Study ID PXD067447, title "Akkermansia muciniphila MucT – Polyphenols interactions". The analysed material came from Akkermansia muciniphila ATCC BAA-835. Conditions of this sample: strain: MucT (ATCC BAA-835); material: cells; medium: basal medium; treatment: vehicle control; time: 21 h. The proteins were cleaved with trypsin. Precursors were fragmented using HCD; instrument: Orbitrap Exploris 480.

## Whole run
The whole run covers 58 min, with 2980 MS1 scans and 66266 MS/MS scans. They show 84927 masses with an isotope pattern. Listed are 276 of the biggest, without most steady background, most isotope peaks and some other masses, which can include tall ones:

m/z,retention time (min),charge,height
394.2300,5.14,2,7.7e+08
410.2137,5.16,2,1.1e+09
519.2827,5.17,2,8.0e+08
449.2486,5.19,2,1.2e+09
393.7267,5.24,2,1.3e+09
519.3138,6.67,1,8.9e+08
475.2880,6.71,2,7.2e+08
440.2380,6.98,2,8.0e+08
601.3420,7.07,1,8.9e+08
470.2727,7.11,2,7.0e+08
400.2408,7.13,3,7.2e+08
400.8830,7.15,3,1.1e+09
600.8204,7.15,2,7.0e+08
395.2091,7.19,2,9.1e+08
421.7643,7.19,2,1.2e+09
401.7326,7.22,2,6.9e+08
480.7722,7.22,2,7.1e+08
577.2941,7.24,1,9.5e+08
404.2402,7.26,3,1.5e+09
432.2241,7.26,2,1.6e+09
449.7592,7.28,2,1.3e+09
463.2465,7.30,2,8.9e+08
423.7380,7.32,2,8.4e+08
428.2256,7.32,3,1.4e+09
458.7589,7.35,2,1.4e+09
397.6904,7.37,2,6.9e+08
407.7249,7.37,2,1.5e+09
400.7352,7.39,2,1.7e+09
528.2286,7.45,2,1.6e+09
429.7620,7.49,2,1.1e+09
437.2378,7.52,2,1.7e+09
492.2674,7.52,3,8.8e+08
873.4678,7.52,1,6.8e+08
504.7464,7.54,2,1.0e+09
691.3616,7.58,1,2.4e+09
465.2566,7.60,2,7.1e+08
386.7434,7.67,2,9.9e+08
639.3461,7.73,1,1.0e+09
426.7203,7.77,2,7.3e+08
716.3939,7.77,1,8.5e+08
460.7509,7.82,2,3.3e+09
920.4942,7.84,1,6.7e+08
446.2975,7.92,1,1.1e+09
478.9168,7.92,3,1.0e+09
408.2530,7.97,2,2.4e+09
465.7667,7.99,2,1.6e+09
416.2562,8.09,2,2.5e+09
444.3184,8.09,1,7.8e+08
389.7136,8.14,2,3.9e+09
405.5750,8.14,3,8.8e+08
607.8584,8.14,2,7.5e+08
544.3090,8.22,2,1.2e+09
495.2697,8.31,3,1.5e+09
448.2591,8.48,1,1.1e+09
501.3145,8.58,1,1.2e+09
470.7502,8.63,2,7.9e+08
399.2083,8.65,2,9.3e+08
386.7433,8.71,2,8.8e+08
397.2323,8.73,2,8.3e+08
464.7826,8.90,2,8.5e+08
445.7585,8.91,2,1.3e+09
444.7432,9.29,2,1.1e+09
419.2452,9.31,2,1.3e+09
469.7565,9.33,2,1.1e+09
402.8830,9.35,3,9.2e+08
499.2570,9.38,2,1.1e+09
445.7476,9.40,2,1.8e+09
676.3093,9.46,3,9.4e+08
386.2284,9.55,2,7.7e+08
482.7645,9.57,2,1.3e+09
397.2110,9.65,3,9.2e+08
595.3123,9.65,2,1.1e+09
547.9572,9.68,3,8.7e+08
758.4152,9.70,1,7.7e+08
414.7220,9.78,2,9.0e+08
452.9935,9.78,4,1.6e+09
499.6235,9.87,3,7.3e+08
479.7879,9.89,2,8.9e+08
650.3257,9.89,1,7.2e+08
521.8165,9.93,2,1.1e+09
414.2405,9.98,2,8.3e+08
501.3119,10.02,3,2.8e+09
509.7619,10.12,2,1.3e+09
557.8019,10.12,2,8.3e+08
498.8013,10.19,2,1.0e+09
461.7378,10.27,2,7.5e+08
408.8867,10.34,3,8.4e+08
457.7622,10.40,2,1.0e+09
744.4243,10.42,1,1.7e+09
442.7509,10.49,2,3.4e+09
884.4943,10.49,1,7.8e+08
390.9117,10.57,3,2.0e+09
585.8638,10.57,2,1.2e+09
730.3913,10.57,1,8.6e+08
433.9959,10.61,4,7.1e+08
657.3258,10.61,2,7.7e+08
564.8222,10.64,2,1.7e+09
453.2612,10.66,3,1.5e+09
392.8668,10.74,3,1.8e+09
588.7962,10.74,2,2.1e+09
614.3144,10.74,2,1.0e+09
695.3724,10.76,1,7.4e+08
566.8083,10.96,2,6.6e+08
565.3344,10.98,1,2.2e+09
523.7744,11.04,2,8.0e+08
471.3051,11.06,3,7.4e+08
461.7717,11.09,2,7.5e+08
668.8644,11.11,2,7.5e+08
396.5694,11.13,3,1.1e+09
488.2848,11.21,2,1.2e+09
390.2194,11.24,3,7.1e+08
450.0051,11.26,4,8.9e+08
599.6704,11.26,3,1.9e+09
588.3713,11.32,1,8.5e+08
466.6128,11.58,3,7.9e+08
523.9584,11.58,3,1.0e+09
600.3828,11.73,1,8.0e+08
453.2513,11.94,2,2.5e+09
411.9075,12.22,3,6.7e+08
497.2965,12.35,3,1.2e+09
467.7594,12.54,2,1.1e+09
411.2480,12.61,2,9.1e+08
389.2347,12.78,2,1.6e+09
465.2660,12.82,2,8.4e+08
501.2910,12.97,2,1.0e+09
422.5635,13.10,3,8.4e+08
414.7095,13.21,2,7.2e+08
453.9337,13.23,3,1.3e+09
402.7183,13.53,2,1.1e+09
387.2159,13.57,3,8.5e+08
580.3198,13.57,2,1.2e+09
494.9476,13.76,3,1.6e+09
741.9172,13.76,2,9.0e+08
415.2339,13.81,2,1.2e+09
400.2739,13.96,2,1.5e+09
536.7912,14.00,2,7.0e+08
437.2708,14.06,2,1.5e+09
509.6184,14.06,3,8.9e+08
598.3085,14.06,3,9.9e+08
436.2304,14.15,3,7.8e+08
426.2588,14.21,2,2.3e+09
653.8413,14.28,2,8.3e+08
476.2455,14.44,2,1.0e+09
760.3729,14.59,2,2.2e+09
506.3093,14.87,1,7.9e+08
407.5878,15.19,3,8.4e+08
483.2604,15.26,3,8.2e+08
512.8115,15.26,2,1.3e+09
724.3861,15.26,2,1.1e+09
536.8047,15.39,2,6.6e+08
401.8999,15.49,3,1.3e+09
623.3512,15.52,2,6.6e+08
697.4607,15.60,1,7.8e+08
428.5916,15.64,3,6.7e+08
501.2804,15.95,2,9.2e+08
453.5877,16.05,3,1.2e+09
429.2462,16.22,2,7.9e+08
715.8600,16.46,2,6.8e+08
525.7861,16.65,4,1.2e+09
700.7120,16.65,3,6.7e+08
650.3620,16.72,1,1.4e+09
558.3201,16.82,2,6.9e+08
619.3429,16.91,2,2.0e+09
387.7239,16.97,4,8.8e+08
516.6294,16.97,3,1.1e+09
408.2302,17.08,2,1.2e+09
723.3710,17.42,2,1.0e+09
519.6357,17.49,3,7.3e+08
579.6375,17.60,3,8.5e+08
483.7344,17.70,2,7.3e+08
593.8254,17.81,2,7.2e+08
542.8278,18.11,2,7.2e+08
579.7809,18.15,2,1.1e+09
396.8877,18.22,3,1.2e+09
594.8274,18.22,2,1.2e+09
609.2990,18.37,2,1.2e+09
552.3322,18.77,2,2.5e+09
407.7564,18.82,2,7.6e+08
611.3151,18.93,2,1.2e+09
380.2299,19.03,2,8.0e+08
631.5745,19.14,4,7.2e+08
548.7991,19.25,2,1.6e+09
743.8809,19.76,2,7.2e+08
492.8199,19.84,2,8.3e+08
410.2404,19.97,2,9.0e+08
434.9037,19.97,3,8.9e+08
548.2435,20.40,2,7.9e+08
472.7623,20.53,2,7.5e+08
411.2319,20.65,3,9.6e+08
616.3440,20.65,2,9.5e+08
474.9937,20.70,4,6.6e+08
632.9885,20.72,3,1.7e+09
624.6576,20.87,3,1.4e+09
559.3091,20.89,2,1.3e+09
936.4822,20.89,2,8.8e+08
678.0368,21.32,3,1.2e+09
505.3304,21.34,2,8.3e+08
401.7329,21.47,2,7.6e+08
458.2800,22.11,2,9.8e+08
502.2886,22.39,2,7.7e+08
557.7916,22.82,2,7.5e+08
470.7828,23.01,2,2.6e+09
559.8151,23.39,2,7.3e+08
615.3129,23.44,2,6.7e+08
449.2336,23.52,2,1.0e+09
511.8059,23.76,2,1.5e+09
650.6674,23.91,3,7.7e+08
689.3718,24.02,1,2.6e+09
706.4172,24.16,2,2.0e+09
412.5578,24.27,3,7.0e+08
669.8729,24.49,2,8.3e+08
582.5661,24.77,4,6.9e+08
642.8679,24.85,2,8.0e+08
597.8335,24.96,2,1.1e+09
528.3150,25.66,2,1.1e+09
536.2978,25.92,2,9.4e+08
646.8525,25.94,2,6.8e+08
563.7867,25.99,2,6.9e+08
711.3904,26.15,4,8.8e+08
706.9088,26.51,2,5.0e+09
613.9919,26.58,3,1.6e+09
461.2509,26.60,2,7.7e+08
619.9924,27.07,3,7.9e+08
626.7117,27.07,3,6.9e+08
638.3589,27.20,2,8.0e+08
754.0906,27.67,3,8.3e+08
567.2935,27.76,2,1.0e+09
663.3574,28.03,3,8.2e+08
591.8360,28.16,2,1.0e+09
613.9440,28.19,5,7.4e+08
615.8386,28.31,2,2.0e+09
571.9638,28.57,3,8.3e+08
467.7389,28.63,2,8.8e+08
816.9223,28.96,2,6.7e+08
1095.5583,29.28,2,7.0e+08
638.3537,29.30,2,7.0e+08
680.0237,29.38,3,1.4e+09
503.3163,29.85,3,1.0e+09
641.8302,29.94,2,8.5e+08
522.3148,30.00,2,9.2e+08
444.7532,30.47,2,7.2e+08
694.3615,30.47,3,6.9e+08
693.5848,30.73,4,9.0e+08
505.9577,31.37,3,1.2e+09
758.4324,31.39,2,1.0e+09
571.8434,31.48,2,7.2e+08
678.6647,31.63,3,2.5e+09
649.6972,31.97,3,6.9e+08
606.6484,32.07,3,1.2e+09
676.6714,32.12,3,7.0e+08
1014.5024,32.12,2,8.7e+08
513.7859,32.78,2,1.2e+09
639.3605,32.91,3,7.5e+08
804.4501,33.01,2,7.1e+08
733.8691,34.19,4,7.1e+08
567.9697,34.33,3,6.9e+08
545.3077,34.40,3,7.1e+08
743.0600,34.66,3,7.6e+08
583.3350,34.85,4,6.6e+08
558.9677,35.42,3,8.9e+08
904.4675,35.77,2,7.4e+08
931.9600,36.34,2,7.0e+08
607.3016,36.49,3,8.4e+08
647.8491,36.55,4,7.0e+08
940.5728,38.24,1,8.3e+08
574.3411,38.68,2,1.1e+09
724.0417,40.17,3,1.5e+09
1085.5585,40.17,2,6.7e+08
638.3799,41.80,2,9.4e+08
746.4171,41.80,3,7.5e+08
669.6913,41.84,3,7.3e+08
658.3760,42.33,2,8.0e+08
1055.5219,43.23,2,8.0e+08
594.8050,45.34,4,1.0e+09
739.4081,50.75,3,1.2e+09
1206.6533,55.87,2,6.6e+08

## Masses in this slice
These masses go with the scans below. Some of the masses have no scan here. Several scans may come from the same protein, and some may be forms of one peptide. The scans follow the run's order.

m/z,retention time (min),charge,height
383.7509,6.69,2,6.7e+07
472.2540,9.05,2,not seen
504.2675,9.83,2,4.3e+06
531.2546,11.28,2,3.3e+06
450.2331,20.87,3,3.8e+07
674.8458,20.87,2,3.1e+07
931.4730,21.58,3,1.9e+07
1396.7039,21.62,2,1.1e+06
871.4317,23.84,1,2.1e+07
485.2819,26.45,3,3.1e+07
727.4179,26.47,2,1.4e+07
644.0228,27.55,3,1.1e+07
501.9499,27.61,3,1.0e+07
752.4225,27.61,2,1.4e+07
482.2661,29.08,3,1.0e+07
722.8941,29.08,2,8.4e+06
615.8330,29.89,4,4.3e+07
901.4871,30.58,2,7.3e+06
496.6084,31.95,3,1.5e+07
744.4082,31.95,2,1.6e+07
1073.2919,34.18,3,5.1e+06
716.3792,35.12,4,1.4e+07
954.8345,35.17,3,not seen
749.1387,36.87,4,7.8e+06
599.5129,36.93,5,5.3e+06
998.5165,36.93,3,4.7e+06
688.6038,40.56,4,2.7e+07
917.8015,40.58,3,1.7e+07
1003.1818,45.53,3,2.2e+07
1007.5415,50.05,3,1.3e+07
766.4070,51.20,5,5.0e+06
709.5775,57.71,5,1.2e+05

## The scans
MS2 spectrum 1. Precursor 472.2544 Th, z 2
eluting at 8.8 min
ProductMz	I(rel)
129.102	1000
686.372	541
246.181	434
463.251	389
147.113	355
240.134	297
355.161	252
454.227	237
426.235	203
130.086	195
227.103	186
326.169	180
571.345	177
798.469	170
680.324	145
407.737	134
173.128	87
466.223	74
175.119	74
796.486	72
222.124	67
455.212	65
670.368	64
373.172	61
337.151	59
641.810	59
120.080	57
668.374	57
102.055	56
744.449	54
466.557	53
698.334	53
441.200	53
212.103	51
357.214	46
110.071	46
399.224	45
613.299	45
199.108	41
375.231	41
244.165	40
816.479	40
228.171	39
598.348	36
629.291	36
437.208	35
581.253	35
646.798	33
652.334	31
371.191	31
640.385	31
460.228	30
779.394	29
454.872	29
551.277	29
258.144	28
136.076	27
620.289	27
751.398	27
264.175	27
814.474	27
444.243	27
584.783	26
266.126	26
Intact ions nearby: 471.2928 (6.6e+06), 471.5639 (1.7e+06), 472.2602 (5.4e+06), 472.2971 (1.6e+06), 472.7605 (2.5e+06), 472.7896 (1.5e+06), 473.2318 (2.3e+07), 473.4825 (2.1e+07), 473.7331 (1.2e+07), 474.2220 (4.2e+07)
ID: EKDVPEVK
Est. probability: 90%
From: Uncharacterized protein (Amuc_1731, B2UMJ3)
Assignments: 102.06 (a1); 129.10 (y1-H2O); 130.09 (y1-NH3); 147.11 (y1); 199.11 (internal-PE-CO); 227.10 (internal-PE); 228.17 (y2-H2O); 240.13 (b2-H2O); 246.18 (y2); 258.14 (b2); 326.17 (internal-VPE); 355.16 (b3-H2O); 357.21 (y3-H2O); 373.17 (b3); 399.22 (y7-NH3 2+); 407.74 (y7 2+); 441.20 (internal-DVPE); 454.23 (b4-H2O); 455.21 (b4-NH3); 463.25 (prec-H2O 2+); 551.28 (b5-H2O); 571.35 (y5); 680.32 (b6-H2O); 686.37 (y6); 698.33 (b6); 779.39 (b7-H2O); 814.47 (y7)

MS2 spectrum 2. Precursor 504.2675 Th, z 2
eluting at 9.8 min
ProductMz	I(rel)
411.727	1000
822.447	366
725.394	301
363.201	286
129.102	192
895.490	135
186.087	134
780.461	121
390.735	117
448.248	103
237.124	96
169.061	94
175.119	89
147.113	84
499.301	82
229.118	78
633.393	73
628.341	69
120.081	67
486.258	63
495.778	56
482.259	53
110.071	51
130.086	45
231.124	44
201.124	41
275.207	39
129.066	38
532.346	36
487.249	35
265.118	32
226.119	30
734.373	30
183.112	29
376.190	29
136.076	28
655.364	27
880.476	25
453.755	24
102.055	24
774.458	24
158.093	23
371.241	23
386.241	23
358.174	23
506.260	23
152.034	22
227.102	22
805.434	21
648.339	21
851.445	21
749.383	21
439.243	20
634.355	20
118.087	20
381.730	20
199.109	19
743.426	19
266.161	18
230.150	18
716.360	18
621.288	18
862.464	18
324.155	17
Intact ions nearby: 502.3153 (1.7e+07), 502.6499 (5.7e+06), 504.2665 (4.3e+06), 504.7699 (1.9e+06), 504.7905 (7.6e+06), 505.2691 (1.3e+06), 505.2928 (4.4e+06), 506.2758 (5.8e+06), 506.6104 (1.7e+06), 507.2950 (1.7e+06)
ID: GQPPEGAPVR
Est. probability: 99%
From: Uncharacterized protein (Amuc_1731, B2UMJ3)
Assignments: 102.06 (imm(E)); 129.07 (internal-GA); 158.09 (a2); 169.06 (b2-NH3); 175.12 (y1); 186.09 (b2); 199.11 (internal-PE-CO); 226.12 (internal-QP); 227.10 (internal-PE); 324.16 (internal-PPE); 363.20 (y7 2+); 371.24 (y3); 411.73 (y8 2+); 499.30 (y5); 628.34 (y6); 725.39 (y7); 822.45 (y8)

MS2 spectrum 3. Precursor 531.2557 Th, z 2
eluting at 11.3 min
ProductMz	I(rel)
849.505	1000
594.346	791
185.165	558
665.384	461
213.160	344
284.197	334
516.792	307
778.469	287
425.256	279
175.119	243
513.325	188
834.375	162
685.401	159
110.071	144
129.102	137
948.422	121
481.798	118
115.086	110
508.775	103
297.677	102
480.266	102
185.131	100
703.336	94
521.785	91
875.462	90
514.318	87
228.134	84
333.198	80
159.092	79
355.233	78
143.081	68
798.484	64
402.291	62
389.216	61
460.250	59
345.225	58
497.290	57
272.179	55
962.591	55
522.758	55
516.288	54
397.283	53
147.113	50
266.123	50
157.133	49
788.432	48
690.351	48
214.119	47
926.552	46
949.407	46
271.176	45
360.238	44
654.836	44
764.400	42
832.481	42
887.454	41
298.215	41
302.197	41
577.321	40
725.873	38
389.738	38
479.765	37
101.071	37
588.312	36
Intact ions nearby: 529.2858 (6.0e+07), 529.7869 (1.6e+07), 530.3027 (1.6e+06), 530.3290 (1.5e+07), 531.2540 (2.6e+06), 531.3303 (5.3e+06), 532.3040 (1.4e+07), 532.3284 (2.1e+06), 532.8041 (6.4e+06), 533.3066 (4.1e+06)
ID: INMDQAAGNK
Est. probability: 90%
From: Uncharacterized protein (Amuc_1731, B2UMJ3)
Assignments: 101.07 (imm(Q)); 129.10 (y1-H2O); 147.11 (y1); 228.13 (b2); 389.22 (y4); 460.25 (y5); 588.31 (y6); 703.34 (y7); 834.38 (y8); 948.42 (y9)

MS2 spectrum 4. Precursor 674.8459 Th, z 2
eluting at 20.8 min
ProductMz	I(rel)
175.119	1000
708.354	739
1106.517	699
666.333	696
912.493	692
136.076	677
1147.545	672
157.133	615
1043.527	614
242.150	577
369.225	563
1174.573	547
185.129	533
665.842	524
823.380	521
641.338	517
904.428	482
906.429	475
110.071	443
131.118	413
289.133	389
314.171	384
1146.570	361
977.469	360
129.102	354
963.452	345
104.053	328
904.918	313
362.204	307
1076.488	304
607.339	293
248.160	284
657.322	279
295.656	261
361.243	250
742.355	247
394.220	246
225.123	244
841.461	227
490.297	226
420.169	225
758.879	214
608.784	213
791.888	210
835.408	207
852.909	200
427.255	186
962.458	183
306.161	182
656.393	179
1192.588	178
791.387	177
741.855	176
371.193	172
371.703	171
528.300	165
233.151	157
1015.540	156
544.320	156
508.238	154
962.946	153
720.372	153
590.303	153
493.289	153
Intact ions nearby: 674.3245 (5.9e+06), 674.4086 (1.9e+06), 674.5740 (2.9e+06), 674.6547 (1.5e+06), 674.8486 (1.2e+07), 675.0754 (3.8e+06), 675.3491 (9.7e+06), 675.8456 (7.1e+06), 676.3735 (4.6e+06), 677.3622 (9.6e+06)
ID: ALANRDSLAMMR
Est. probability: 99%
From: Uncharacterized protein (Amuc_1731, B2UMJ3)
Assignments: 104.05 (imm(M)); 157.13 (a2); 175.12 (y1); 185.13 (b2); 289.13 (y2-NH3); 306.16 (y2); 508.24 (y4); 641.34 (b6); 665.84 (prec-H2O 2+); 666.33 (prec-NH3 2+); 708.35 (y6); 823.38 (y7); 841.46 (b8); 912.49 (b9); 962.46 (y8-NH3); 1015.54 (a10); 1043.53 (b10); 1147.55 (y10-NH3); 1174.57 (b11)
Looks chimeric with: LQEAADNLMSAGK (2+), giving 242.15 (b2); 362.20 (y4); 371.19 (b3); 720.37 (y7); 977.47 (y10); 1106.52 (y11)

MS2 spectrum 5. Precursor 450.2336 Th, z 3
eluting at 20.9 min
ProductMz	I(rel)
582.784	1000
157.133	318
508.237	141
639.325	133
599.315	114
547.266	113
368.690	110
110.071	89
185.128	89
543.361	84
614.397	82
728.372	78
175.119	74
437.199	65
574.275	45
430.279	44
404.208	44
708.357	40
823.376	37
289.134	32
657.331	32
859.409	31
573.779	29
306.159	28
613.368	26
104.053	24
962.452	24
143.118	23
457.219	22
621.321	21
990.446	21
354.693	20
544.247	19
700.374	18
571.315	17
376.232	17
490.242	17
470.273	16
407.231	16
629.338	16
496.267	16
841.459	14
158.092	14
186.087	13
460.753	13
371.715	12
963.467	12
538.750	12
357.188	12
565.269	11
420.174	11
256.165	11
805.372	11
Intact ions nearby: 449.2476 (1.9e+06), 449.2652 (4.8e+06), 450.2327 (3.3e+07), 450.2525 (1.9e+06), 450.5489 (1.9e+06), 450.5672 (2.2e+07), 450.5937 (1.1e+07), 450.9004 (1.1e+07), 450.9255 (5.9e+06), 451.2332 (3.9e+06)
The same neutral mass as scan 4, in a different charge state and at about the same time. The peaks in common include that scan's b2, b8, y1, y2, y4, y6 and y7.
ID: ALANRDSLAMMR
Est. probability: 99%
From: Uncharacterized protein (Amuc_1731, B2UMJ3)
Assignments: 104.05 (imm(M)); 157.13 (a2); 158.09 (y1-NH3); 175.12 (y1); 185.13 (b2); 186.09 (internal-AN); 256.17 (b3); 289.13 (y2-NH3); 306.16 (y2); 420.17 (y3-NH3); 437.20 (y3); 457.22 (internal-ANRD); 490.24 (y8 2+); 508.24 (y4); 538.75 (y9-NH3 2+); 547.27 (y9 2+); 573.78 (y10-H2O 2+); 574.28 (y10-NH3 2+); 582.78 (y10 2+); 621.32 (y5); 639.33 (y11 2+); 700.37 (a7); 708.36 (y6); 728.37 (b7); 805.37 (y7-H2O); 823.38 (y7); 841.46 (b8); 962.45 (y8-NH3)
Looks chimeric with: RAELEHALALAR (3+), giving 357.19 (b3); 430.28 (y4); 470.27 (b4); 543.36 (y5); 599.32 (b5); 614.40 (y6)

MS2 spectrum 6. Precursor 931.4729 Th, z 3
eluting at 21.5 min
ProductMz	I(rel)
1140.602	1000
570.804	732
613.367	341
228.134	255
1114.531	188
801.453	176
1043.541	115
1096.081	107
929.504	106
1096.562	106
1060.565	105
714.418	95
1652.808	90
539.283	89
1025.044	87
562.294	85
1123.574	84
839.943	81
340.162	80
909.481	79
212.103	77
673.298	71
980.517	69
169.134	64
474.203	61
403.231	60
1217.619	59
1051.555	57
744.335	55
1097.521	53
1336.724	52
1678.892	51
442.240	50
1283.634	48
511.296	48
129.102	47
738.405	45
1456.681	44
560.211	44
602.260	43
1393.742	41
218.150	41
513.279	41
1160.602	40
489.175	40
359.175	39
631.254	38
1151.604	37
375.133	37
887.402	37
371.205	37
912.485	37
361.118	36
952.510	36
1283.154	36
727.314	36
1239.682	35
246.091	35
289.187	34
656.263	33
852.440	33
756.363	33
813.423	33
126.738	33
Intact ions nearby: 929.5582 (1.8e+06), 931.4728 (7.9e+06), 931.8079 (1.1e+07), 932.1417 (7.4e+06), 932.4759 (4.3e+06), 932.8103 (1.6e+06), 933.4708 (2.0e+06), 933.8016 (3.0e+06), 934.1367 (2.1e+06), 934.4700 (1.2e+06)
ID: INMDQAAGNKAPSTGPVPNQSTPLNAAK
Est. probability: 99%
From: Uncharacterized protein (Amuc_1731, B2UMJ3)
Assignments: 129.10 (y1-H2O); 212.10 (internal-PN); 218.15 (y2); 228.13 (b2); 246.09 (internal-NM); 289.19 (y3); 340.16 (internal-PNQ); 359.18 (b3); 361.12 (internal-NMD); 371.21 (internal-AGNK); 375.13 (internal-MDQ); 403.23 (y4); 474.20 (b4); 489.18 (internal-NMDQ); 513.28 (y10-H2O 2+); 539.28 (internal-PSTGPV); 562.29 (y11-NH3 2+); 570.80 (y11 2+); 602.26 (b5); 613.37 (y6); 656.26 (b6-NH3); 673.30 (b6); 714.42 (y7); 727.31 (b7-NH3); 744.34 (b7); 801.45 (y8); 839.94 (y17 2+); 912.49 (y9-NH3); 929.50 (y9); 1025.04 (y21 2+); 1043.54 (y10); 1051.56 (y22-H2O 2+); 1060.57 (y22 2+); 1096.08 (y23 2+); 1114.53 (b11); 1123.57 (y11-NH3); 1140.60 (y11); 1151.60 (y24-NH3 2+); 1217.62 (y25 2+); 1239.68 (y12); 1283.15 (y26 2+); 1336.72 (y13); 1393.74 (y14); 1456.68 (b15); 1652.81 (b17); 1678.89 (y17)

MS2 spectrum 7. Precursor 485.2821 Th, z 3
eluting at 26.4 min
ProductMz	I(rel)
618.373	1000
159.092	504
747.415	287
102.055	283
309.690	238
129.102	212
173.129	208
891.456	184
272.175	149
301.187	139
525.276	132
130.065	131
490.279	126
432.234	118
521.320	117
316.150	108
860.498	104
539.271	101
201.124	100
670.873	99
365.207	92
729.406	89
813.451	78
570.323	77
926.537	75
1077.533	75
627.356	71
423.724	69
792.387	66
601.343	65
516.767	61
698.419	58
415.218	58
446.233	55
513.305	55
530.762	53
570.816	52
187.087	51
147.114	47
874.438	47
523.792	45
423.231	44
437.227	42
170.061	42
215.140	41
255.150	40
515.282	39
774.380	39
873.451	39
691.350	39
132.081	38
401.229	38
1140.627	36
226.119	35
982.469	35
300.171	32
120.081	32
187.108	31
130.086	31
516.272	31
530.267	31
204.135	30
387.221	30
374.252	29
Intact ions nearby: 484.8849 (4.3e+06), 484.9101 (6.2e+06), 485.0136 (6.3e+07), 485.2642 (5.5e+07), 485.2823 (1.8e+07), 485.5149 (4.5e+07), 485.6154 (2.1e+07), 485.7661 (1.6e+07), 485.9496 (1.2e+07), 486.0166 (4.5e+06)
ID: ISLDVLDKPATPGK
Est. probability: 99%
From: Formate--tetrahydrofolate ligase (fhs, B2UN63)
Assignments: 129.10 (y1-H2O); 130.09 (y1-NH3); 147.11 (y1); 173.13 (a2); 187.11 (y2-NH3); 201.12 (b2); 204.14 (y2); 301.19 (y3); 513.31 (y10 2+); 570.32 (y6); 570.82 (y11 2+); 627.36 (y12 2+); 670.87 (y13 2+); 698.42 (y7); 813.45 (y8); 926.54 (y9); 1140.63 (y11)
Looks chimeric with: KFKDGDTVWIEPFRAK (4+), giving 374.25 (y3); 521.32 (y4); 618.37 (y5); 747.42 (y6); 792.39 (b7); 860.50 (y7); 891.46 (b8); 1077.53 (b9)

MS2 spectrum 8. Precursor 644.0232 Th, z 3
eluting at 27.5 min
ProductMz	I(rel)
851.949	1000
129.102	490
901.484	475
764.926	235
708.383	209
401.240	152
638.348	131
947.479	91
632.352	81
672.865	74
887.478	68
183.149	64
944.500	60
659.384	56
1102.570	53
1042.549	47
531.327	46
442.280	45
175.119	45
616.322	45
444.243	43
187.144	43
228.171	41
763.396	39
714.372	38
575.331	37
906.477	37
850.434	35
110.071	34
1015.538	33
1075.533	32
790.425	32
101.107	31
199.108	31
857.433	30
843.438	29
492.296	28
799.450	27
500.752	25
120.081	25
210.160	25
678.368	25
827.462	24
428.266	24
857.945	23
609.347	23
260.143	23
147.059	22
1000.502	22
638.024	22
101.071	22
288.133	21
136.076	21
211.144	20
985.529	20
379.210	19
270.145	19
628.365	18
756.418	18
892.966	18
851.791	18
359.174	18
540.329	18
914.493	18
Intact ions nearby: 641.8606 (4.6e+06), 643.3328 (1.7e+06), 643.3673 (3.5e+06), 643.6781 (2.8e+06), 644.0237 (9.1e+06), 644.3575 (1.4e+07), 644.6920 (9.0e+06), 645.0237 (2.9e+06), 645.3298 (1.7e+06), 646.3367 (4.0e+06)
ID: KVC(pam)LALRQPSMGPVFGR
Est. probability: 90%
From: Formate--tetrahydrofolate ligase (fhs, B2UN63)
Assignments: 101.07 (imm(Q)); 101.11 (a1); 120.08 (imm(F)); 175.12 (y1); 210.16 (b2-H2O); 211.14 (b2-NH3); 228.17 (b2); 359.17 (internal-C(pam)LA); 379.21 (y3); 428.27 (b7 2+); 492.30 (b8 2+); 575.33 (y5); 616.32 (y11 2+); 632.35 (y6); 638.02 (prec-H2O 3+); 638.35 (prec-NH3 3+); 672.87 (y12 2+); 678.37 (b12 2+); 708.38 (y13 2+); 756.42 (y14-NH3 2+); 763.40 (y7); 764.93 (y14 2+); 843.44 (y15-NH3 2+); 851.95 (y15 2+); 892.97 (y16-NH3 2+); 901.48 (y16 2+); 947.48 (y9); 1075.53 (y10)

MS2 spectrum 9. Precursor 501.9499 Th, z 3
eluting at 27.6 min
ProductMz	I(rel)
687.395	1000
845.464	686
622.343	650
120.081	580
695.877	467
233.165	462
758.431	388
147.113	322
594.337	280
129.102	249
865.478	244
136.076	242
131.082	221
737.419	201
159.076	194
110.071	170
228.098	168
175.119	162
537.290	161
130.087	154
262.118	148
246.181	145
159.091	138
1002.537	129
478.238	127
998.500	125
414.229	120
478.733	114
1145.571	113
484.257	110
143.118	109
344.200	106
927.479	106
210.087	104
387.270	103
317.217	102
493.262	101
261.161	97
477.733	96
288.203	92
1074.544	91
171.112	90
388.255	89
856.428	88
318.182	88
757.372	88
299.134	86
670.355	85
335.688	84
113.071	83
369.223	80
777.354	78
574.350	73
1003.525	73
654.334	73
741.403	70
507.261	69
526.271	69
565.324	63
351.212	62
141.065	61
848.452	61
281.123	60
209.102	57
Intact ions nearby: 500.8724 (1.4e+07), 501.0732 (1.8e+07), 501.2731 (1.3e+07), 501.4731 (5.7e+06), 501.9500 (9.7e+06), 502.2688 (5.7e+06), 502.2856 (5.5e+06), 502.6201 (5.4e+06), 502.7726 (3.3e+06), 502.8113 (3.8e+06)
ID: IFGLAHQYSVAAVK
Est. probability: 99%
From: Uncharacterized protein (Amuc_1731, B2UMJ3)
Assignments: 110.07 (imm(H)); 120.08 (imm(F)); 129.10 (y1-H2O); 130.09 (y1-NH3); 136.08 (imm(Y)); 143.12 (internal-GL-CO); 147.11 (y1); 171.11 (internal-GL); 209.10 (internal-AH); 233.17 (a2); 246.18 (y2); 261.16 (b2); 317.22 (y3); 318.18 (b3); 388.26 (y4); 493.26 (y9-NH3 2+); 537.29 (y10 2+); 574.35 (y6); 622.34 (y12 2+); 670.36 (b13-H2O 2+); 695.88 (y13 2+); 737.42 (y7); 848.45 (y8-NH3); 865.48 (y8); 1002.54 (y9)
Looks chimeric with: GTSAWNVLR (2+), giving 159.08 (b2); 175.12 (y1); 288.20 (y2); 387.27 (y3); 687.40 (y5); 758.43 (y6); 845.46 (y7)

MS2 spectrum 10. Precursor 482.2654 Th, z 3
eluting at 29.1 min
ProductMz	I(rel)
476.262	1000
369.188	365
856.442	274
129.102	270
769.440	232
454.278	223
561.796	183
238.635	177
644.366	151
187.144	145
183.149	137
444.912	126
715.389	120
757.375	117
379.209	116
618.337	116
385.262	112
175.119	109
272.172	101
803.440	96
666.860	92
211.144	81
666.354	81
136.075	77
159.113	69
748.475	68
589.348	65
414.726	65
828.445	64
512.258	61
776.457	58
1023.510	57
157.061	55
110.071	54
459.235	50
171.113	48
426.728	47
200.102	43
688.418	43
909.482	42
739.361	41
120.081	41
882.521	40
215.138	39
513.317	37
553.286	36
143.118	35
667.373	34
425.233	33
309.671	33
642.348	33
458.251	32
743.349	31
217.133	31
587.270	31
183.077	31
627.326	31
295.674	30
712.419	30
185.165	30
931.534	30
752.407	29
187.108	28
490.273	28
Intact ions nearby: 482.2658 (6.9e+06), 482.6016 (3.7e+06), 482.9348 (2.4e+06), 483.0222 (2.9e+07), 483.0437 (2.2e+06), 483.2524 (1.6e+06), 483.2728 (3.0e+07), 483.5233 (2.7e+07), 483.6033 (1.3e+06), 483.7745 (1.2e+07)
ID: LGVDEKDVIPFGR
Est. probability: 99%
From: Formate--tetrahydrofolate ligase (fhs, B2UN63)
Assignments: 120.08 (imm(F)); 143.12 (a2); 171.11 (b2); 175.12 (y1); 238.64 (y4 2+); 379.21 (y3); 458.25 (y4-H2O); 459.24 (y4-NH3); 476.26 (y4); 589.35 (y5); 627.33 (b12-NH3 2+); 642.35 (b6); 666.35 (y12 2+); 666.86 (y12 2+ M+1); 688.42 (y6); 739.36 (b7-H2O); 757.38 (b7); 803.44 (y7); 828.45 (a8); 856.44 (b8); 931.53 (y8)

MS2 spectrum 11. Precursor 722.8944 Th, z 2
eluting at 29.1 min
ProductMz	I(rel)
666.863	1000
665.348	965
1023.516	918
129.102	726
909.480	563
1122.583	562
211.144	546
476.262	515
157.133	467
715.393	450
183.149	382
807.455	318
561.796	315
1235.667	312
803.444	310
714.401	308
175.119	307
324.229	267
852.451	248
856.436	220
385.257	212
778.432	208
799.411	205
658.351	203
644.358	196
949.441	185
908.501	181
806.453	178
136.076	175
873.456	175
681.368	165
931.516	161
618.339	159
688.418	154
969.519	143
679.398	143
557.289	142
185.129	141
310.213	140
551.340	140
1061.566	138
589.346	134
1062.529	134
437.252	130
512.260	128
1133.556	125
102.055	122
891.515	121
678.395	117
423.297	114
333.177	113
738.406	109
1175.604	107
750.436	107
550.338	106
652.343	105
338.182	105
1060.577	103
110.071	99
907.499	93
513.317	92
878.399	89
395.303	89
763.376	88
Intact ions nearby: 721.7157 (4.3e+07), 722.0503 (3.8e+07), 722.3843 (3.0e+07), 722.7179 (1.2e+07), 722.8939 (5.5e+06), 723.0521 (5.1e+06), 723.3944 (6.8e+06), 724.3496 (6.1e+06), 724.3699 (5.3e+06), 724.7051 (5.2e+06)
The same neutral mass as scan 10, in a different charge state and at about the same time. Recurring here: that scan's b8, y1, y4, y5, y6 and y7.
ID: LGVDEKDVIPFGR
Est. probability: 90%
From: Formate--tetrahydrofolate ligase (fhs, B2UN63)
Assignments: 102.06 (imm(E)); 175.12 (y1); 476.26 (y4); 589.35 (y5); 688.42 (y6); 803.44 (y7); 856.44 (b8); 969.52 (b9); 1060.58 (y9); 1175.60 (y10)
Looks chimeric with: AIDTLKLEGDEATGAQIVYR (3+), giving 185.13 (b2); 338.18 (y2); 437.25 (y3); 550.34 (y4); 678.40 (y5); 806.45 (y7); 907.50 (y8)

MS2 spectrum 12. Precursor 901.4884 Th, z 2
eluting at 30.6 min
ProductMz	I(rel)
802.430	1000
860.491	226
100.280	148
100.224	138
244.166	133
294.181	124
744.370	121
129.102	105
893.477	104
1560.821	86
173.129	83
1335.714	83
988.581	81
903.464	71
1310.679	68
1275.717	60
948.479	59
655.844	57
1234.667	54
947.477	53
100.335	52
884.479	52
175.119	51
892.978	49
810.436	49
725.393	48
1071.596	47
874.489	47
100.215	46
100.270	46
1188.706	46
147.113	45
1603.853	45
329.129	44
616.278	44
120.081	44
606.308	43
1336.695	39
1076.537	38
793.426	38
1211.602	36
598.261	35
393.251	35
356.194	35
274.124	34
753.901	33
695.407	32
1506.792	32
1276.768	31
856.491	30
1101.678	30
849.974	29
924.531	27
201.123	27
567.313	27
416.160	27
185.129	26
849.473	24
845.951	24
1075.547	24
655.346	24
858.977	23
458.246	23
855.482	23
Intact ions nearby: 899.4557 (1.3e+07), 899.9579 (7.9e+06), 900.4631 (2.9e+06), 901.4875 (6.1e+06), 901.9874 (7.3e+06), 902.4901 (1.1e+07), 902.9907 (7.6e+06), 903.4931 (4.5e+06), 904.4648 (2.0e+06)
ID: VC(pam)LALRQPSMGPVFGR
Est. probability: 40%
From: Formate--tetrahydrofolate ligase (fhs, B2UN63), if the peptide is right
Assignments: 120.08 (imm(F)); 175.12 (y1); 274.12 (b2); 458.25 (b4); 855.48 (b7); 892.98 (prec-NH3 2+); 893.48 (prec-NH3 2+ M+1); 947.48 (y9); 948.48 (y9 M+1); 1075.55 (y10)

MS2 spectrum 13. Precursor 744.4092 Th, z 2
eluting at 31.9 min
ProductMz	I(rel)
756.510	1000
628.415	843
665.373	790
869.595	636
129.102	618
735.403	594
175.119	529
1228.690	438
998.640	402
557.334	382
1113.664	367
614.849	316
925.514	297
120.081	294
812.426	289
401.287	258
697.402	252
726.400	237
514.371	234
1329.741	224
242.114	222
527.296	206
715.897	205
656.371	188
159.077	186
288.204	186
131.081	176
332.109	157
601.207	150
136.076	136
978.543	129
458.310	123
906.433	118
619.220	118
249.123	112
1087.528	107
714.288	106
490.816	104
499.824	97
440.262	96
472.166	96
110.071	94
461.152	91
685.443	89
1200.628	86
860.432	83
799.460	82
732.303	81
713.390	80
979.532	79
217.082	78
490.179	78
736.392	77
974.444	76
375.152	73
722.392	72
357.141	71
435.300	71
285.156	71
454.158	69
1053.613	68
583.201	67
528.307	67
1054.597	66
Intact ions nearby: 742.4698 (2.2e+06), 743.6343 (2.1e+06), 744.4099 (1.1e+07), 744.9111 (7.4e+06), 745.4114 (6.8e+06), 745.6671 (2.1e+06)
ID: GTTDDELKNLLIR
Est. probability: 99%
From: Uncharacterized protein (Amuc_1731, B2UMJ3)
Assignments: 131.08 (a2); 159.08 (b2); 175.12 (y1); 217.08 (internal-TD); 242.11 (b3-H2O); 288.20 (y2); 332.11 (internal-TDD); 357.14 (b4-H2O); 375.15 (b4); 401.29 (y3); 435.30 (y7 2+); 461.15 (internal-TDDE); 472.17 (b5-H2O); 490.18 (b5); 490.82 (y8-H2O 2+); 499.82 (y8 2+); 514.37 (y4); 557.33 (y9 2+); 601.21 (b6-H2O); 614.85 (y10 2+); 619.22 (b6); 628.42 (y5); 656.37 (y11-H2O 2+); 665.37 (y11 2+); 714.29 (b7-H2O); 715.90 (y12 2+); 732.30 (b7); 735.40 (prec-H2O 2+); 756.51 (y6); 869.60 (y7); 974.44 (b9); 998.64 (y8); 1087.53 (b10); 1113.66 (y9); 1228.69 (y10); 1329.74 (y11)

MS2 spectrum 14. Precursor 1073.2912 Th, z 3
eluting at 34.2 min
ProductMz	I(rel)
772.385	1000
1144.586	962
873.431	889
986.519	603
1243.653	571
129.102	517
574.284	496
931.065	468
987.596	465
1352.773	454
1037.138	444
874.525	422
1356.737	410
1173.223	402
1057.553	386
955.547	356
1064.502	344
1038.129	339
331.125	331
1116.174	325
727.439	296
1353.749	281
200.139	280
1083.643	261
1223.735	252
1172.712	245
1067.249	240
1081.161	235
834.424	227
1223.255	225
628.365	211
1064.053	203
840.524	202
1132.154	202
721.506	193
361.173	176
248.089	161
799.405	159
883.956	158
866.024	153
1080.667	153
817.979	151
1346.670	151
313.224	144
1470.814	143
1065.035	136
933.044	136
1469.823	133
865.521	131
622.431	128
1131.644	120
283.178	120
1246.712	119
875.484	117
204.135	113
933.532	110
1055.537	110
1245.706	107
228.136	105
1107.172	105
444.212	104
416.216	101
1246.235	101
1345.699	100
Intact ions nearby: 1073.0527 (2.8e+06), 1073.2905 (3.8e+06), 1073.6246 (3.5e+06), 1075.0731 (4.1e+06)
ID: AKISLDVLDKPATPGKLILVSAITPTPSGEGK picked at isotope +1
Est. probability: 99%
From: Formate--tetrahydrofolate ligase (fhs, B2UN63)
Assignments: 129.10 (y1-H2O); 200.14 (b2); 204.14 (y2); 283.18 (internal-PGK); 313.22 (b3); 331.13 (internal-SGEG); 574.28 (y6); 622.43 (internal-PGKLIL); 628.37 (b6); 727.44 (b7); 772.39 (y8); 817.98 (b16 2+); 840.52 (b8); 865.52 (b17-H2O 2+); 866.02 (b17-H2O 2+ M+1); 873.43 (y9); 874.53 (b17 2+); 931.07 (b18 2+); 933.04 (y19 2+); 955.55 (b9); 986.52 (y10); 987.60 (b19 2+); 1037.14 (b20 2+); 1057.55 (y11); 1080.67 (b21 2+); 1081.16 (b21 2+ M+1); 1083.64 (b10); 1107.17 (b22-H2O 2+); 1116.17 (b22 2+); 1131.64 (y23 2+); 1132.15 (y23 2+ M+1); 1144.59 (y12); 1172.71 (b23 2+); 1173.22 (b23 2+ M+1); 1223.26 (b24 2+); 1243.65 (y13); 1245.71 (y25 2+); 1352.77 (b13); 1356.74 (y14); 1469.82 (y15); 1470.81 (y15 M+1)

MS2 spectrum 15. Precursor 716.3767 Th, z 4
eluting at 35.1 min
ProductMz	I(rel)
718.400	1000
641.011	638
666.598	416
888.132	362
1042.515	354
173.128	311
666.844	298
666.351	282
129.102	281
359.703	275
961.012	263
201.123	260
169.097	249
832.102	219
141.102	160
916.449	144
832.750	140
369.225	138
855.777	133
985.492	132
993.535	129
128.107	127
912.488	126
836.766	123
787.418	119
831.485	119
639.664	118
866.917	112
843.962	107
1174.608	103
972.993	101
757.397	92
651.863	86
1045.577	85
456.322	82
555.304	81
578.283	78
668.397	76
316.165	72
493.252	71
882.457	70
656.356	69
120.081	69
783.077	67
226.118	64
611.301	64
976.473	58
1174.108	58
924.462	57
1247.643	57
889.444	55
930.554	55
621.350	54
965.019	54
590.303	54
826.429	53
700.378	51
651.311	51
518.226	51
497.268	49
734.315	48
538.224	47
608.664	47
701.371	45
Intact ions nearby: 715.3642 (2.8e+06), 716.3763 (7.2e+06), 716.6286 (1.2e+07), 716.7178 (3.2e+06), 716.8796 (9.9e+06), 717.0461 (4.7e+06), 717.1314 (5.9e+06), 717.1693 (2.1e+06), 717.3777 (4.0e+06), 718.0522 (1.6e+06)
ID: VTPAFSDCINKLGVDEKDVIPFGRNK
Est. probability: 99%
From: Formate--tetrahydrofolate ligase (fhs, B2UN63)
Assignments: 120.08 (imm(F)); 129.10 (y1-H2O); 173.13 (a2); 201.12 (b2); 316.17 (internal-PAF); 359.70 (y6 2+); 518.23 (internal-PAFSD); 621.35 (y5); 651.86 (y11 2+); 666.35 (y24 4+); 666.60 (y24 4+ M+1); 666.84 (y24 4+ M+2); 701.37 (y6-NH3); 718.40 (y6); 783.08 (y21 3+); 787.42 (y14 2+); 831.49 (y7); 832.10 (y22 3+); 843.96 (y15 2+); 855.78 (y23 3+); 888.13 (y24 3+); 930.55 (y8); 1045.58 (y9); 1174.11 (y21 2+); 1174.61 (y21 2+ M+1); 1247.64 (y22 2+)
Looks chimeric with: KITIPDPNNIGPMTTWPPR (3+), giving 369.23 (y3); 555.30 (y4); 656.36 (y5); 668.40 (b6); 757.40 (y6); 985.49 (y8); 993.54 (b9); 1042.52 (y9)

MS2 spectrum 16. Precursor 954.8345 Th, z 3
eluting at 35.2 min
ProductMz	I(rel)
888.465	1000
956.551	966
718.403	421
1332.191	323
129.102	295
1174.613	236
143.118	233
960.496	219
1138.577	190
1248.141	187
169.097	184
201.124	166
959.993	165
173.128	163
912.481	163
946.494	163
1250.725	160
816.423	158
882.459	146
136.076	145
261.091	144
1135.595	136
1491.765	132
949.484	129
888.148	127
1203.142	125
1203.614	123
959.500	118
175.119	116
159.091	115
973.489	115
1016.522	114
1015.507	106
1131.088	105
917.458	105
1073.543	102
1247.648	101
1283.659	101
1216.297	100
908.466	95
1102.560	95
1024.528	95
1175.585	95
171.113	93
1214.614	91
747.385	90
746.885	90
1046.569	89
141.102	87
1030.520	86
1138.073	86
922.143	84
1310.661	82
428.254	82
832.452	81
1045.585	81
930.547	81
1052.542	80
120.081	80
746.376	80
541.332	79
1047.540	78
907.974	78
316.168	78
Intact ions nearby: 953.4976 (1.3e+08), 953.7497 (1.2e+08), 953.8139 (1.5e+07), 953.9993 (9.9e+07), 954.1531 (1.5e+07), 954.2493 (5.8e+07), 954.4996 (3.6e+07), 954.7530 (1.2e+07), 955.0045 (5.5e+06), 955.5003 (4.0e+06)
The same neutral mass as scan 15, at another charge and at about the same time. Shared peaks include scan 15's b2, y6, y8, y9 and y22 2+.
ID: VTPAFSDCINKLGVDEKDVIPFGRNK
Est. probability: 60%
From: Formate--tetrahydrofolate ligase (fhs, B2UN63), if the peptide is right
Assignments: 120.08 (imm(F)); 129.10 (y1-H2O); 173.13 (a2); 201.12 (b2); 718.40 (y6); 930.55 (y8); 1016.52 (b19 2+); 1045.59 (y9); 1214.61 (b23-H2O 2+); 1247.65 (y22 2+); 1248.14 (y22 2+ M+1)

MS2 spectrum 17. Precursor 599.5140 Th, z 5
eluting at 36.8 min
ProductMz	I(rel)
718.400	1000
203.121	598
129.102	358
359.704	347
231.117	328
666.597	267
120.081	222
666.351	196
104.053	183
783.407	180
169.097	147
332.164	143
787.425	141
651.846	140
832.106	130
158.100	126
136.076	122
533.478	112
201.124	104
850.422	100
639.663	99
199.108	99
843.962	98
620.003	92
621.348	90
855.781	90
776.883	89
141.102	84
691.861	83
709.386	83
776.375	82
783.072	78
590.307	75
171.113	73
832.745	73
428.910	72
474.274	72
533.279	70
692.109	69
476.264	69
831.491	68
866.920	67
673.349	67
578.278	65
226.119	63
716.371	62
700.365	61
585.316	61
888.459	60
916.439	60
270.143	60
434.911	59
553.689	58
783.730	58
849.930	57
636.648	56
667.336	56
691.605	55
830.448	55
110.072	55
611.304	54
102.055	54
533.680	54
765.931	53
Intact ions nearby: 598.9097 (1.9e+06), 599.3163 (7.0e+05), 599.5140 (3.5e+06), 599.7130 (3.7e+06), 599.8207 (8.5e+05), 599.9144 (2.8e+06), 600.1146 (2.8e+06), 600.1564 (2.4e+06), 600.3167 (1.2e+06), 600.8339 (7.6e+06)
Compared with scan 15, the neutral mass is about 131.06 Da heavier. Shared peaks include scan 15's y6, y6 2+, y7, y14 2+, y15 2+, y21 3+, y22 3+ and y23 3+.
ID: MVTPAFSDCINKLGVDEKDVIPFGRNK
Est. probability: 99%
From: Formate--tetrahydrofolate ligase (fhs, B2UN63)
Assignments: 102.06 (imm(E)); 104.05 (imm(M)); 120.08 (imm(F)); 129.10 (y1-H2O); 141.10 (internal-PA-CO); 169.10 (internal-PA); 171.11 (internal-LG); 199.11 (internal-TP); 201.12 (internal-VT); 203.12 (a2); 231.12 (b2); 270.14 (internal-TPA); 332.16 (b3); 359.70 (y6 2+); 434.91 (y11 3+); 474.27 (y4); 533.28 (y24 5+); 533.48 (y24 5+ M+1); 533.68 (y24 5+ M+2); 621.35 (y5); 700.37 (y12-H2O 2+); 709.39 (y12 2+); 718.40 (y6); 783.07 (y21 3+); 783.41 (y21 3+ M+1); 787.43 (y14 2+); 831.49 (y7); 832.11 (y22 3+); 843.96 (y15 2+); 855.78 (y23 3+)

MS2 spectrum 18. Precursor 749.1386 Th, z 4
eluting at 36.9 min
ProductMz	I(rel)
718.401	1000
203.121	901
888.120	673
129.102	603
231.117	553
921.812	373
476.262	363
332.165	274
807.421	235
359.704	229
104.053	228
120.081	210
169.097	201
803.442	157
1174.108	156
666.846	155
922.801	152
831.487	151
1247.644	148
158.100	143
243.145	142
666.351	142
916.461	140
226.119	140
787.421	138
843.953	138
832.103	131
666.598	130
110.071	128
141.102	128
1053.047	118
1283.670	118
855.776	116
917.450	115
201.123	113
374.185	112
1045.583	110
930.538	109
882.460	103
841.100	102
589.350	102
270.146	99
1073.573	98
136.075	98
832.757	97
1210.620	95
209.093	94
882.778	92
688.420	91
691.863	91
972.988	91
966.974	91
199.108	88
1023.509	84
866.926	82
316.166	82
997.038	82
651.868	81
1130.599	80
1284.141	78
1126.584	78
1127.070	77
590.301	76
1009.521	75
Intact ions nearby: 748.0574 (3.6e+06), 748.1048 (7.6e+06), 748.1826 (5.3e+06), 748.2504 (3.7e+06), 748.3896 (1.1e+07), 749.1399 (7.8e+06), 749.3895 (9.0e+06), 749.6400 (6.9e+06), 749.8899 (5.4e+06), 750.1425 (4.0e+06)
Same neutral mass as scan 17, in a different charge state and at about the same time. Shared peaks include scan 17's b2, b3, y6, y6 2+, y7, y14 2+, y22 3+ and y23 3+.
ID: MVTPAFSDCINKLGVDEKDVIPFGRNK
Est. probability: 99%
From: Formate--tetrahydrofolate ligase (fhs, B2UN63)
Assignments: 104.05 (imm(M)); 120.08 (imm(F)); 129.10 (y1-H2O); 141.10 (internal-PA-CO); 169.10 (internal-PA); 199.11 (internal-TP); 201.12 (internal-VT); 203.12 (a2); 231.12 (b2); 243.15 (y2-H2O); 270.15 (internal-TPA); 316.17 (internal-PAF); 332.17 (b3); 359.70 (y6 2+); 651.87 (y11 2+); 666.35 (y24 4+); 666.60 (y24 4+ M+1); 666.85 (y24 4+ M+2); 718.40 (y6); 787.42 (y14 2+); 831.49 (y7); 832.10 (y22 3+); 855.78 (y23 3+); 888.12 (y24 3+); 921.81 (y25 3+); 1045.58 (y9); 1130.60 (y20 2+); 1174.11 (y21 2+); 1247.64 (y22 2+)

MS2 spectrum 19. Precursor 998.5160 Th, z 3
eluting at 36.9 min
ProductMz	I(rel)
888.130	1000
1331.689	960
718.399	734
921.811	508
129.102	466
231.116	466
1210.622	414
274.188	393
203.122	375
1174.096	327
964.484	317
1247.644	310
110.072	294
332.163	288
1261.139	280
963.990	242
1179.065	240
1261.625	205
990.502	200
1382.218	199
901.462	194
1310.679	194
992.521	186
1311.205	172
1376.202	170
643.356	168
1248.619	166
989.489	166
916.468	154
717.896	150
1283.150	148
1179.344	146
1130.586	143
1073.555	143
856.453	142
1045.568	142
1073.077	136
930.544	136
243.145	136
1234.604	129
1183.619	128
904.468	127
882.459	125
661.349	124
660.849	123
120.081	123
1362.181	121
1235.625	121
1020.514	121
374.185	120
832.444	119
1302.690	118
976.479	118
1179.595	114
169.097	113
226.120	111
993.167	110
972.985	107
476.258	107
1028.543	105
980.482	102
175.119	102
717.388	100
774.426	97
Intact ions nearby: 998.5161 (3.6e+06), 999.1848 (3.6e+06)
Same neutral mass as scan 18, at another charge and at about the same time. Recurring here: scan 18's b3, y6, y9, y20 2+, y21 2+, y22 2+, y24 3+ and y25 3+.
ID: MVTPAFSDCINKLGVDEKDVIPFGRNK
Est. probability: 90%
From: Formate--tetrahydrofolate ligase (fhs, B2UN63)
Assignments: 120.08 (imm(F)); 129.10 (y1-H2O); 203.12 (a2); 231.12 (b2); 243.15 (y2-H2O); 332.16 (b3); 643.36 (y11-NH3 2+); 718.40 (y6); 888.13 (y24 3+); 921.81 (y25 3+); 930.54 (y8); 992.52 (prec-H2O 3+); 1028.54 (y9-NH3); 1045.57 (y9); 1073.08 (y19 2+); 1130.59 (y20 2+); 1174.10 (y21 2+); 1247.64 (y22 2+); 1283.15 (y23 2+); 1331.69 (y24 2+); 1382.22 (y25 2+)

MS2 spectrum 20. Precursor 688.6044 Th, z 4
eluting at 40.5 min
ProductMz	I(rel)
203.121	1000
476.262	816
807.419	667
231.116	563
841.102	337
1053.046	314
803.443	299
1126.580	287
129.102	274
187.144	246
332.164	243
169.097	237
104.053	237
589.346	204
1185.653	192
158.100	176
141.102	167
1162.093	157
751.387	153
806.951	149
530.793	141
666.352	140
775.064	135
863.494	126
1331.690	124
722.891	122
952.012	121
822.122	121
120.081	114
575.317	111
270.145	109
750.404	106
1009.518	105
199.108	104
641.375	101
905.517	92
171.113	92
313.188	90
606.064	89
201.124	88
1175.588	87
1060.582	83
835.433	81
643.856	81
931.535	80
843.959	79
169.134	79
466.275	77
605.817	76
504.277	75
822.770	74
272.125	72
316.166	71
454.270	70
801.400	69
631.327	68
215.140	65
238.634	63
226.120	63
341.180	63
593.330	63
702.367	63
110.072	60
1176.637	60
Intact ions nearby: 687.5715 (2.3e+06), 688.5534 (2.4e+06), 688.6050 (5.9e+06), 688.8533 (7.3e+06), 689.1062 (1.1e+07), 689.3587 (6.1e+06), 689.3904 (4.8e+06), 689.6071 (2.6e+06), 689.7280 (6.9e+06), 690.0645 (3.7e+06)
Compared with scan 18, the neutral mass is about 242.14 Da lighter. The peaks in common include that scan's b2 and b3. Shifted by that mass, divided by the ion's charge: that scan's y6 to 476.26 (y4 here), y6 2+ to 238.63 (y4 2+ here), y7 to 589.35 (y5 here), y9 to 803.44 (y7 here), y11 2+ to 530.79 (y9 2+ here).
ID: MVTPAFSDCINKLGVDEKDVIPFGR
Est. probability: 99%
From: Formate--tetrahydrofolate ligase (fhs, B2UN63)
Assignments: 104.05 (imm(M)); 120.08 (imm(F)); 141.10 (internal-PA-CO); 169.10 (internal-PA); 171.11 (internal-LG); 199.11 (internal-TP); 201.12 (internal-VT); 203.12 (a2); 231.12 (b2); 238.63 (y4 2+); 270.15 (internal-TPA); 272.13 (internal-GVD); 316.17 (internal-PAF); 332.16 (b3); 466.28 (y8 2+); 476.26 (y4); 530.79 (y9 2+); 589.35 (y5); 605.82 (y22 4+); 606.06 (y22 4+ M+1); 666.35 (y12 2+); 702.37 (y19 3+); 722.89 (y13 2+); 751.39 (y20 3+); 775.06 (y21 3+); 803.44 (y7); 807.42 (y22 3+); 841.10 (y23 3+); 843.96 (y15 2+); 931.54 (y8); 952.01 (y17 2+); 1009.52 (y18 2+); 1053.05 (y19 2+); 1060.58 (y9); 1126.58 (y20 2+); 1162.09 (y21 2+); 1331.69 (y12)

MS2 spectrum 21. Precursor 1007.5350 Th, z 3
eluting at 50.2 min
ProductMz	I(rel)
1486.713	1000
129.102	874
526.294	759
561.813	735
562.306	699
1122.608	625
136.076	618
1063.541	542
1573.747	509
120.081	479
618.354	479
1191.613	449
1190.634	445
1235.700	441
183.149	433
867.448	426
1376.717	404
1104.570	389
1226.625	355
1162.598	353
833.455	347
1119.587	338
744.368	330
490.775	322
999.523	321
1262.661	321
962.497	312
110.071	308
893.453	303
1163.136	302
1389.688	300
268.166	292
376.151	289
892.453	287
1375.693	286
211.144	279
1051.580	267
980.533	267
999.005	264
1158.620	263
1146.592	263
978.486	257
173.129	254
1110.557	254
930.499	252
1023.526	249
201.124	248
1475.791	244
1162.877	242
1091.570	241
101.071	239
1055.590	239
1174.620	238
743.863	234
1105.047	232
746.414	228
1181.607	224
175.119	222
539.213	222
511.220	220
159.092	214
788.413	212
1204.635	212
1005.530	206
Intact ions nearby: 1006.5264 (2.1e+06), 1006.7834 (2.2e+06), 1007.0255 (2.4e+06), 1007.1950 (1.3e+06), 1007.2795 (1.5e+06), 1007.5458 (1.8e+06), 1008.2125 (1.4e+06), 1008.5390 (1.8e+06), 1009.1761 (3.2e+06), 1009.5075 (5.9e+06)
ID: AVKGDDPALIAALLVSPYYTESAITQSAR
Est. probability: 99%
From: Uncharacterized protein (Amuc_1731, B2UMJ3)
Assignments: 101.07 (imm(Q)); 136.08 (imm(Y)); 175.12 (y1); 490.78 (b10 2+); 511.22 (internal-SPYY); 526.29 (b11 2+); 561.81 (b12 2+); 562.31 (y5); 618.35 (b13 2+); 743.86 (y13 2+); 744.37 (y13 2+ M+1); 746.41 (y7); 833.46 (y8); 867.45 (b9); 893.45 (y16 2+); 962.50 (y9); 980.53 (b10); 1051.58 (b11); 1063.54 (y10); 1122.61 (b12); 1226.63 (y11); 1235.70 (b13); 1389.69 (y12); 1486.71 (y13); 1573.75 (y14)

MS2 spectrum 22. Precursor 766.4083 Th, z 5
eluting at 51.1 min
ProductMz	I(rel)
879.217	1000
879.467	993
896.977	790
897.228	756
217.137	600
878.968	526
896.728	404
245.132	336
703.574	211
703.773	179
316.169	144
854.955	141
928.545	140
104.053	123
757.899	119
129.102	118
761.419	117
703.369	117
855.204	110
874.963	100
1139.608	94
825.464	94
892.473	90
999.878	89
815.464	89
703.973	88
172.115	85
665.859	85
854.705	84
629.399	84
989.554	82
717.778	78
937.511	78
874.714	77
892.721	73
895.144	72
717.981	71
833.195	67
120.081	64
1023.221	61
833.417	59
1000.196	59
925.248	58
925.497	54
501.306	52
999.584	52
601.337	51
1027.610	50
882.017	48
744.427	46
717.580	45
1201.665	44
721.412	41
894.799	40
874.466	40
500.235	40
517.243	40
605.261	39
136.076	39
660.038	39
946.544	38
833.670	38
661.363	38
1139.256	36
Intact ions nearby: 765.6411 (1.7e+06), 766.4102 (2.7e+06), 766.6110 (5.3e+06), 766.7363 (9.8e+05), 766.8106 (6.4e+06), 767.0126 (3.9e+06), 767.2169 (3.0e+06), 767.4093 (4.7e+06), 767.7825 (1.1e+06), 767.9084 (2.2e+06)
ID: MLAPSNFASVKEFEDALSQLKTVMGRIPTPHTGVR
Est. probability: 90%
From: Uncharacterized protein (Amuc_1731, B2UMJ3)
Assignments: 104.05 (imm(M)); 120.08 (imm(F)); 217.14 (a2); 245.13 (b2); 316.17 (b3); 660.04 (y18 3+); 661.36 (y12 2+); 703.37 (y32 5+); 703.57 (y32 5+ M+1); 703.77 (y32 5+ M+2); 703.97 (y32 5+ M+3); 717.58 (y33 5+); 717.78 (y33 5+ M+1); 717.98 (y33 5+ M+2); 721.41 (y20 3+); 761.42 (y14 2+); 825.46 (y15 2+); 882.02 (y16 2+); 894.80 (y24 3+); 937.51 (y25 3+); 989.55 (y18 2+); 1023.22 (y28 3+); 1139.26 (y31 3+)

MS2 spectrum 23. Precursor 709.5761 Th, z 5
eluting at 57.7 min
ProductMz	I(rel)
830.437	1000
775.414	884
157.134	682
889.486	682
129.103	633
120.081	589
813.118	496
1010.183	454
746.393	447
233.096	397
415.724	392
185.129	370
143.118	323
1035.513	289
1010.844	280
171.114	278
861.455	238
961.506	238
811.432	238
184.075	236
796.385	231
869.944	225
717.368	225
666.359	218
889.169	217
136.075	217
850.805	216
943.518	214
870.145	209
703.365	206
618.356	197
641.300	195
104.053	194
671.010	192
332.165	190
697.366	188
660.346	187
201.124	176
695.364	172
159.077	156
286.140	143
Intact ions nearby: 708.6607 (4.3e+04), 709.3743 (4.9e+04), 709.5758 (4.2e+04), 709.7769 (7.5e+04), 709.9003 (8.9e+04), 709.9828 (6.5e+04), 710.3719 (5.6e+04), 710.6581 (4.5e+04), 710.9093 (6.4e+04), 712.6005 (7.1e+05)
ID: unknown

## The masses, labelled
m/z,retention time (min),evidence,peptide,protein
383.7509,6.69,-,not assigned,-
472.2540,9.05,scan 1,EKDVPEVK,Uncharacterized protein (B2UMJ3)
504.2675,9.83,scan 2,GQPPEGAPVR,Uncharacterized protein (B2UMJ3)
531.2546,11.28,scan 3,INMDQAAGNK,Uncharacterized protein (B2UMJ3)
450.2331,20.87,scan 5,ALANRDSLAMMR,Uncharacterized protein (B2UMJ3)
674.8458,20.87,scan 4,ALANRDSLAMMR,Uncharacterized protein (B2UMJ3)
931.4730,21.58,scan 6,INMDQAAGNKAPSTGPVPNQSTPLNAAK,Uncharacterized protein (B2UMJ3)
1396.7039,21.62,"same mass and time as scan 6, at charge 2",INMDQAAGNKAPSTGPVPNQSTPLNAAK,Uncharacterized protein (B2UMJ3)
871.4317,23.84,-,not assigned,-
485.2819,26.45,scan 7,ISLDVLDKPATPGK,fhs
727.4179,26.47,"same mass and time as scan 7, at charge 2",ISLDVLDKPATPGK,fhs
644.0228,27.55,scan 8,KVC(pam)LALRQPSMGPVFGR,fhs
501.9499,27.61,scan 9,IFGLAHQYSVAAVK,Uncharacterized protein (B2UMJ3)
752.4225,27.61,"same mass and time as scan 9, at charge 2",IFGLAHQYSVAAVK,Uncharacterized protein (B2UMJ3)
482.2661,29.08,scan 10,LGVDEKDVIPFGR,fhs
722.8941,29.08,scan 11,LGVDEKDVIPFGR,fhs
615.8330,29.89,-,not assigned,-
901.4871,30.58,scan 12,VC(pam)LALRQPSMGPVFGR (only a guess),"fhs, if the peptide is right"
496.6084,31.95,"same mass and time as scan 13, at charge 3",GTTDDELKNLLIR,Uncharacterized protein (B2UMJ3)
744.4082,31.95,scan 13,GTTDDELKNLLIR,Uncharacterized protein (B2UMJ3)
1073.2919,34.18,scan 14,AKISLDVLDKPATPGKLILVSAITPTPSGEGK picked at isotope +1,fhs
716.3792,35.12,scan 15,VTPAFSDCINKLGVDEKDVIPFGRNK,fhs
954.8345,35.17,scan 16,VTPAFSDCINKLGVDEKDVIPFGRNK (uncertain),"fhs, if the peptide is right"
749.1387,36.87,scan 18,MVTPAFSDCINKLGVDEKDVIPFGRNK,fhs
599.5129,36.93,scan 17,MVTPAFSDCINKLGVDEKDVIPFGRNK,fhs
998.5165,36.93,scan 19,MVTPAFSDCINKLGVDEKDVIPFGRNK,fhs
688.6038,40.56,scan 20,MVTPAFSDCINKLGVDEKDVIPFGR,fhs
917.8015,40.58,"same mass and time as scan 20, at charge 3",MVTPAFSDCINKLGVDEKDVIPFGR,fhs
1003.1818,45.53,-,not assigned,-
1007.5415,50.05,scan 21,AVKGDDPALIAALLVSPYYTESAITQSAR,Uncharacterized protein (B2UMJ3)
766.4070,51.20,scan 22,MLAPSNFASVKEFEDALSQLKTVMGRIPTPHTGVR,Uncharacterized protein (B2UMJ3)
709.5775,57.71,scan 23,not assigned,-

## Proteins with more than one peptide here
- Scans 1, 2, 3, 4, 5, 6, 9, 13, 21 and 22: 9 peptides of Uncharacterized protein (Amuc_1731, B2UMJ3). These scans cover residues 21-30, 33-60, 193-206, 222-263 and 425-479 of its 540 residues.
- Scans 7, 8, 10, 11, 14, 15, 17, 18, 19 and 20: 7 peptides of Formate--tetrahydrofolate ligase (fhs, B2UN63). These scans cover residues 18-76 and 93-109 of its 557 residues. Scans 12 and 16 may belong here too.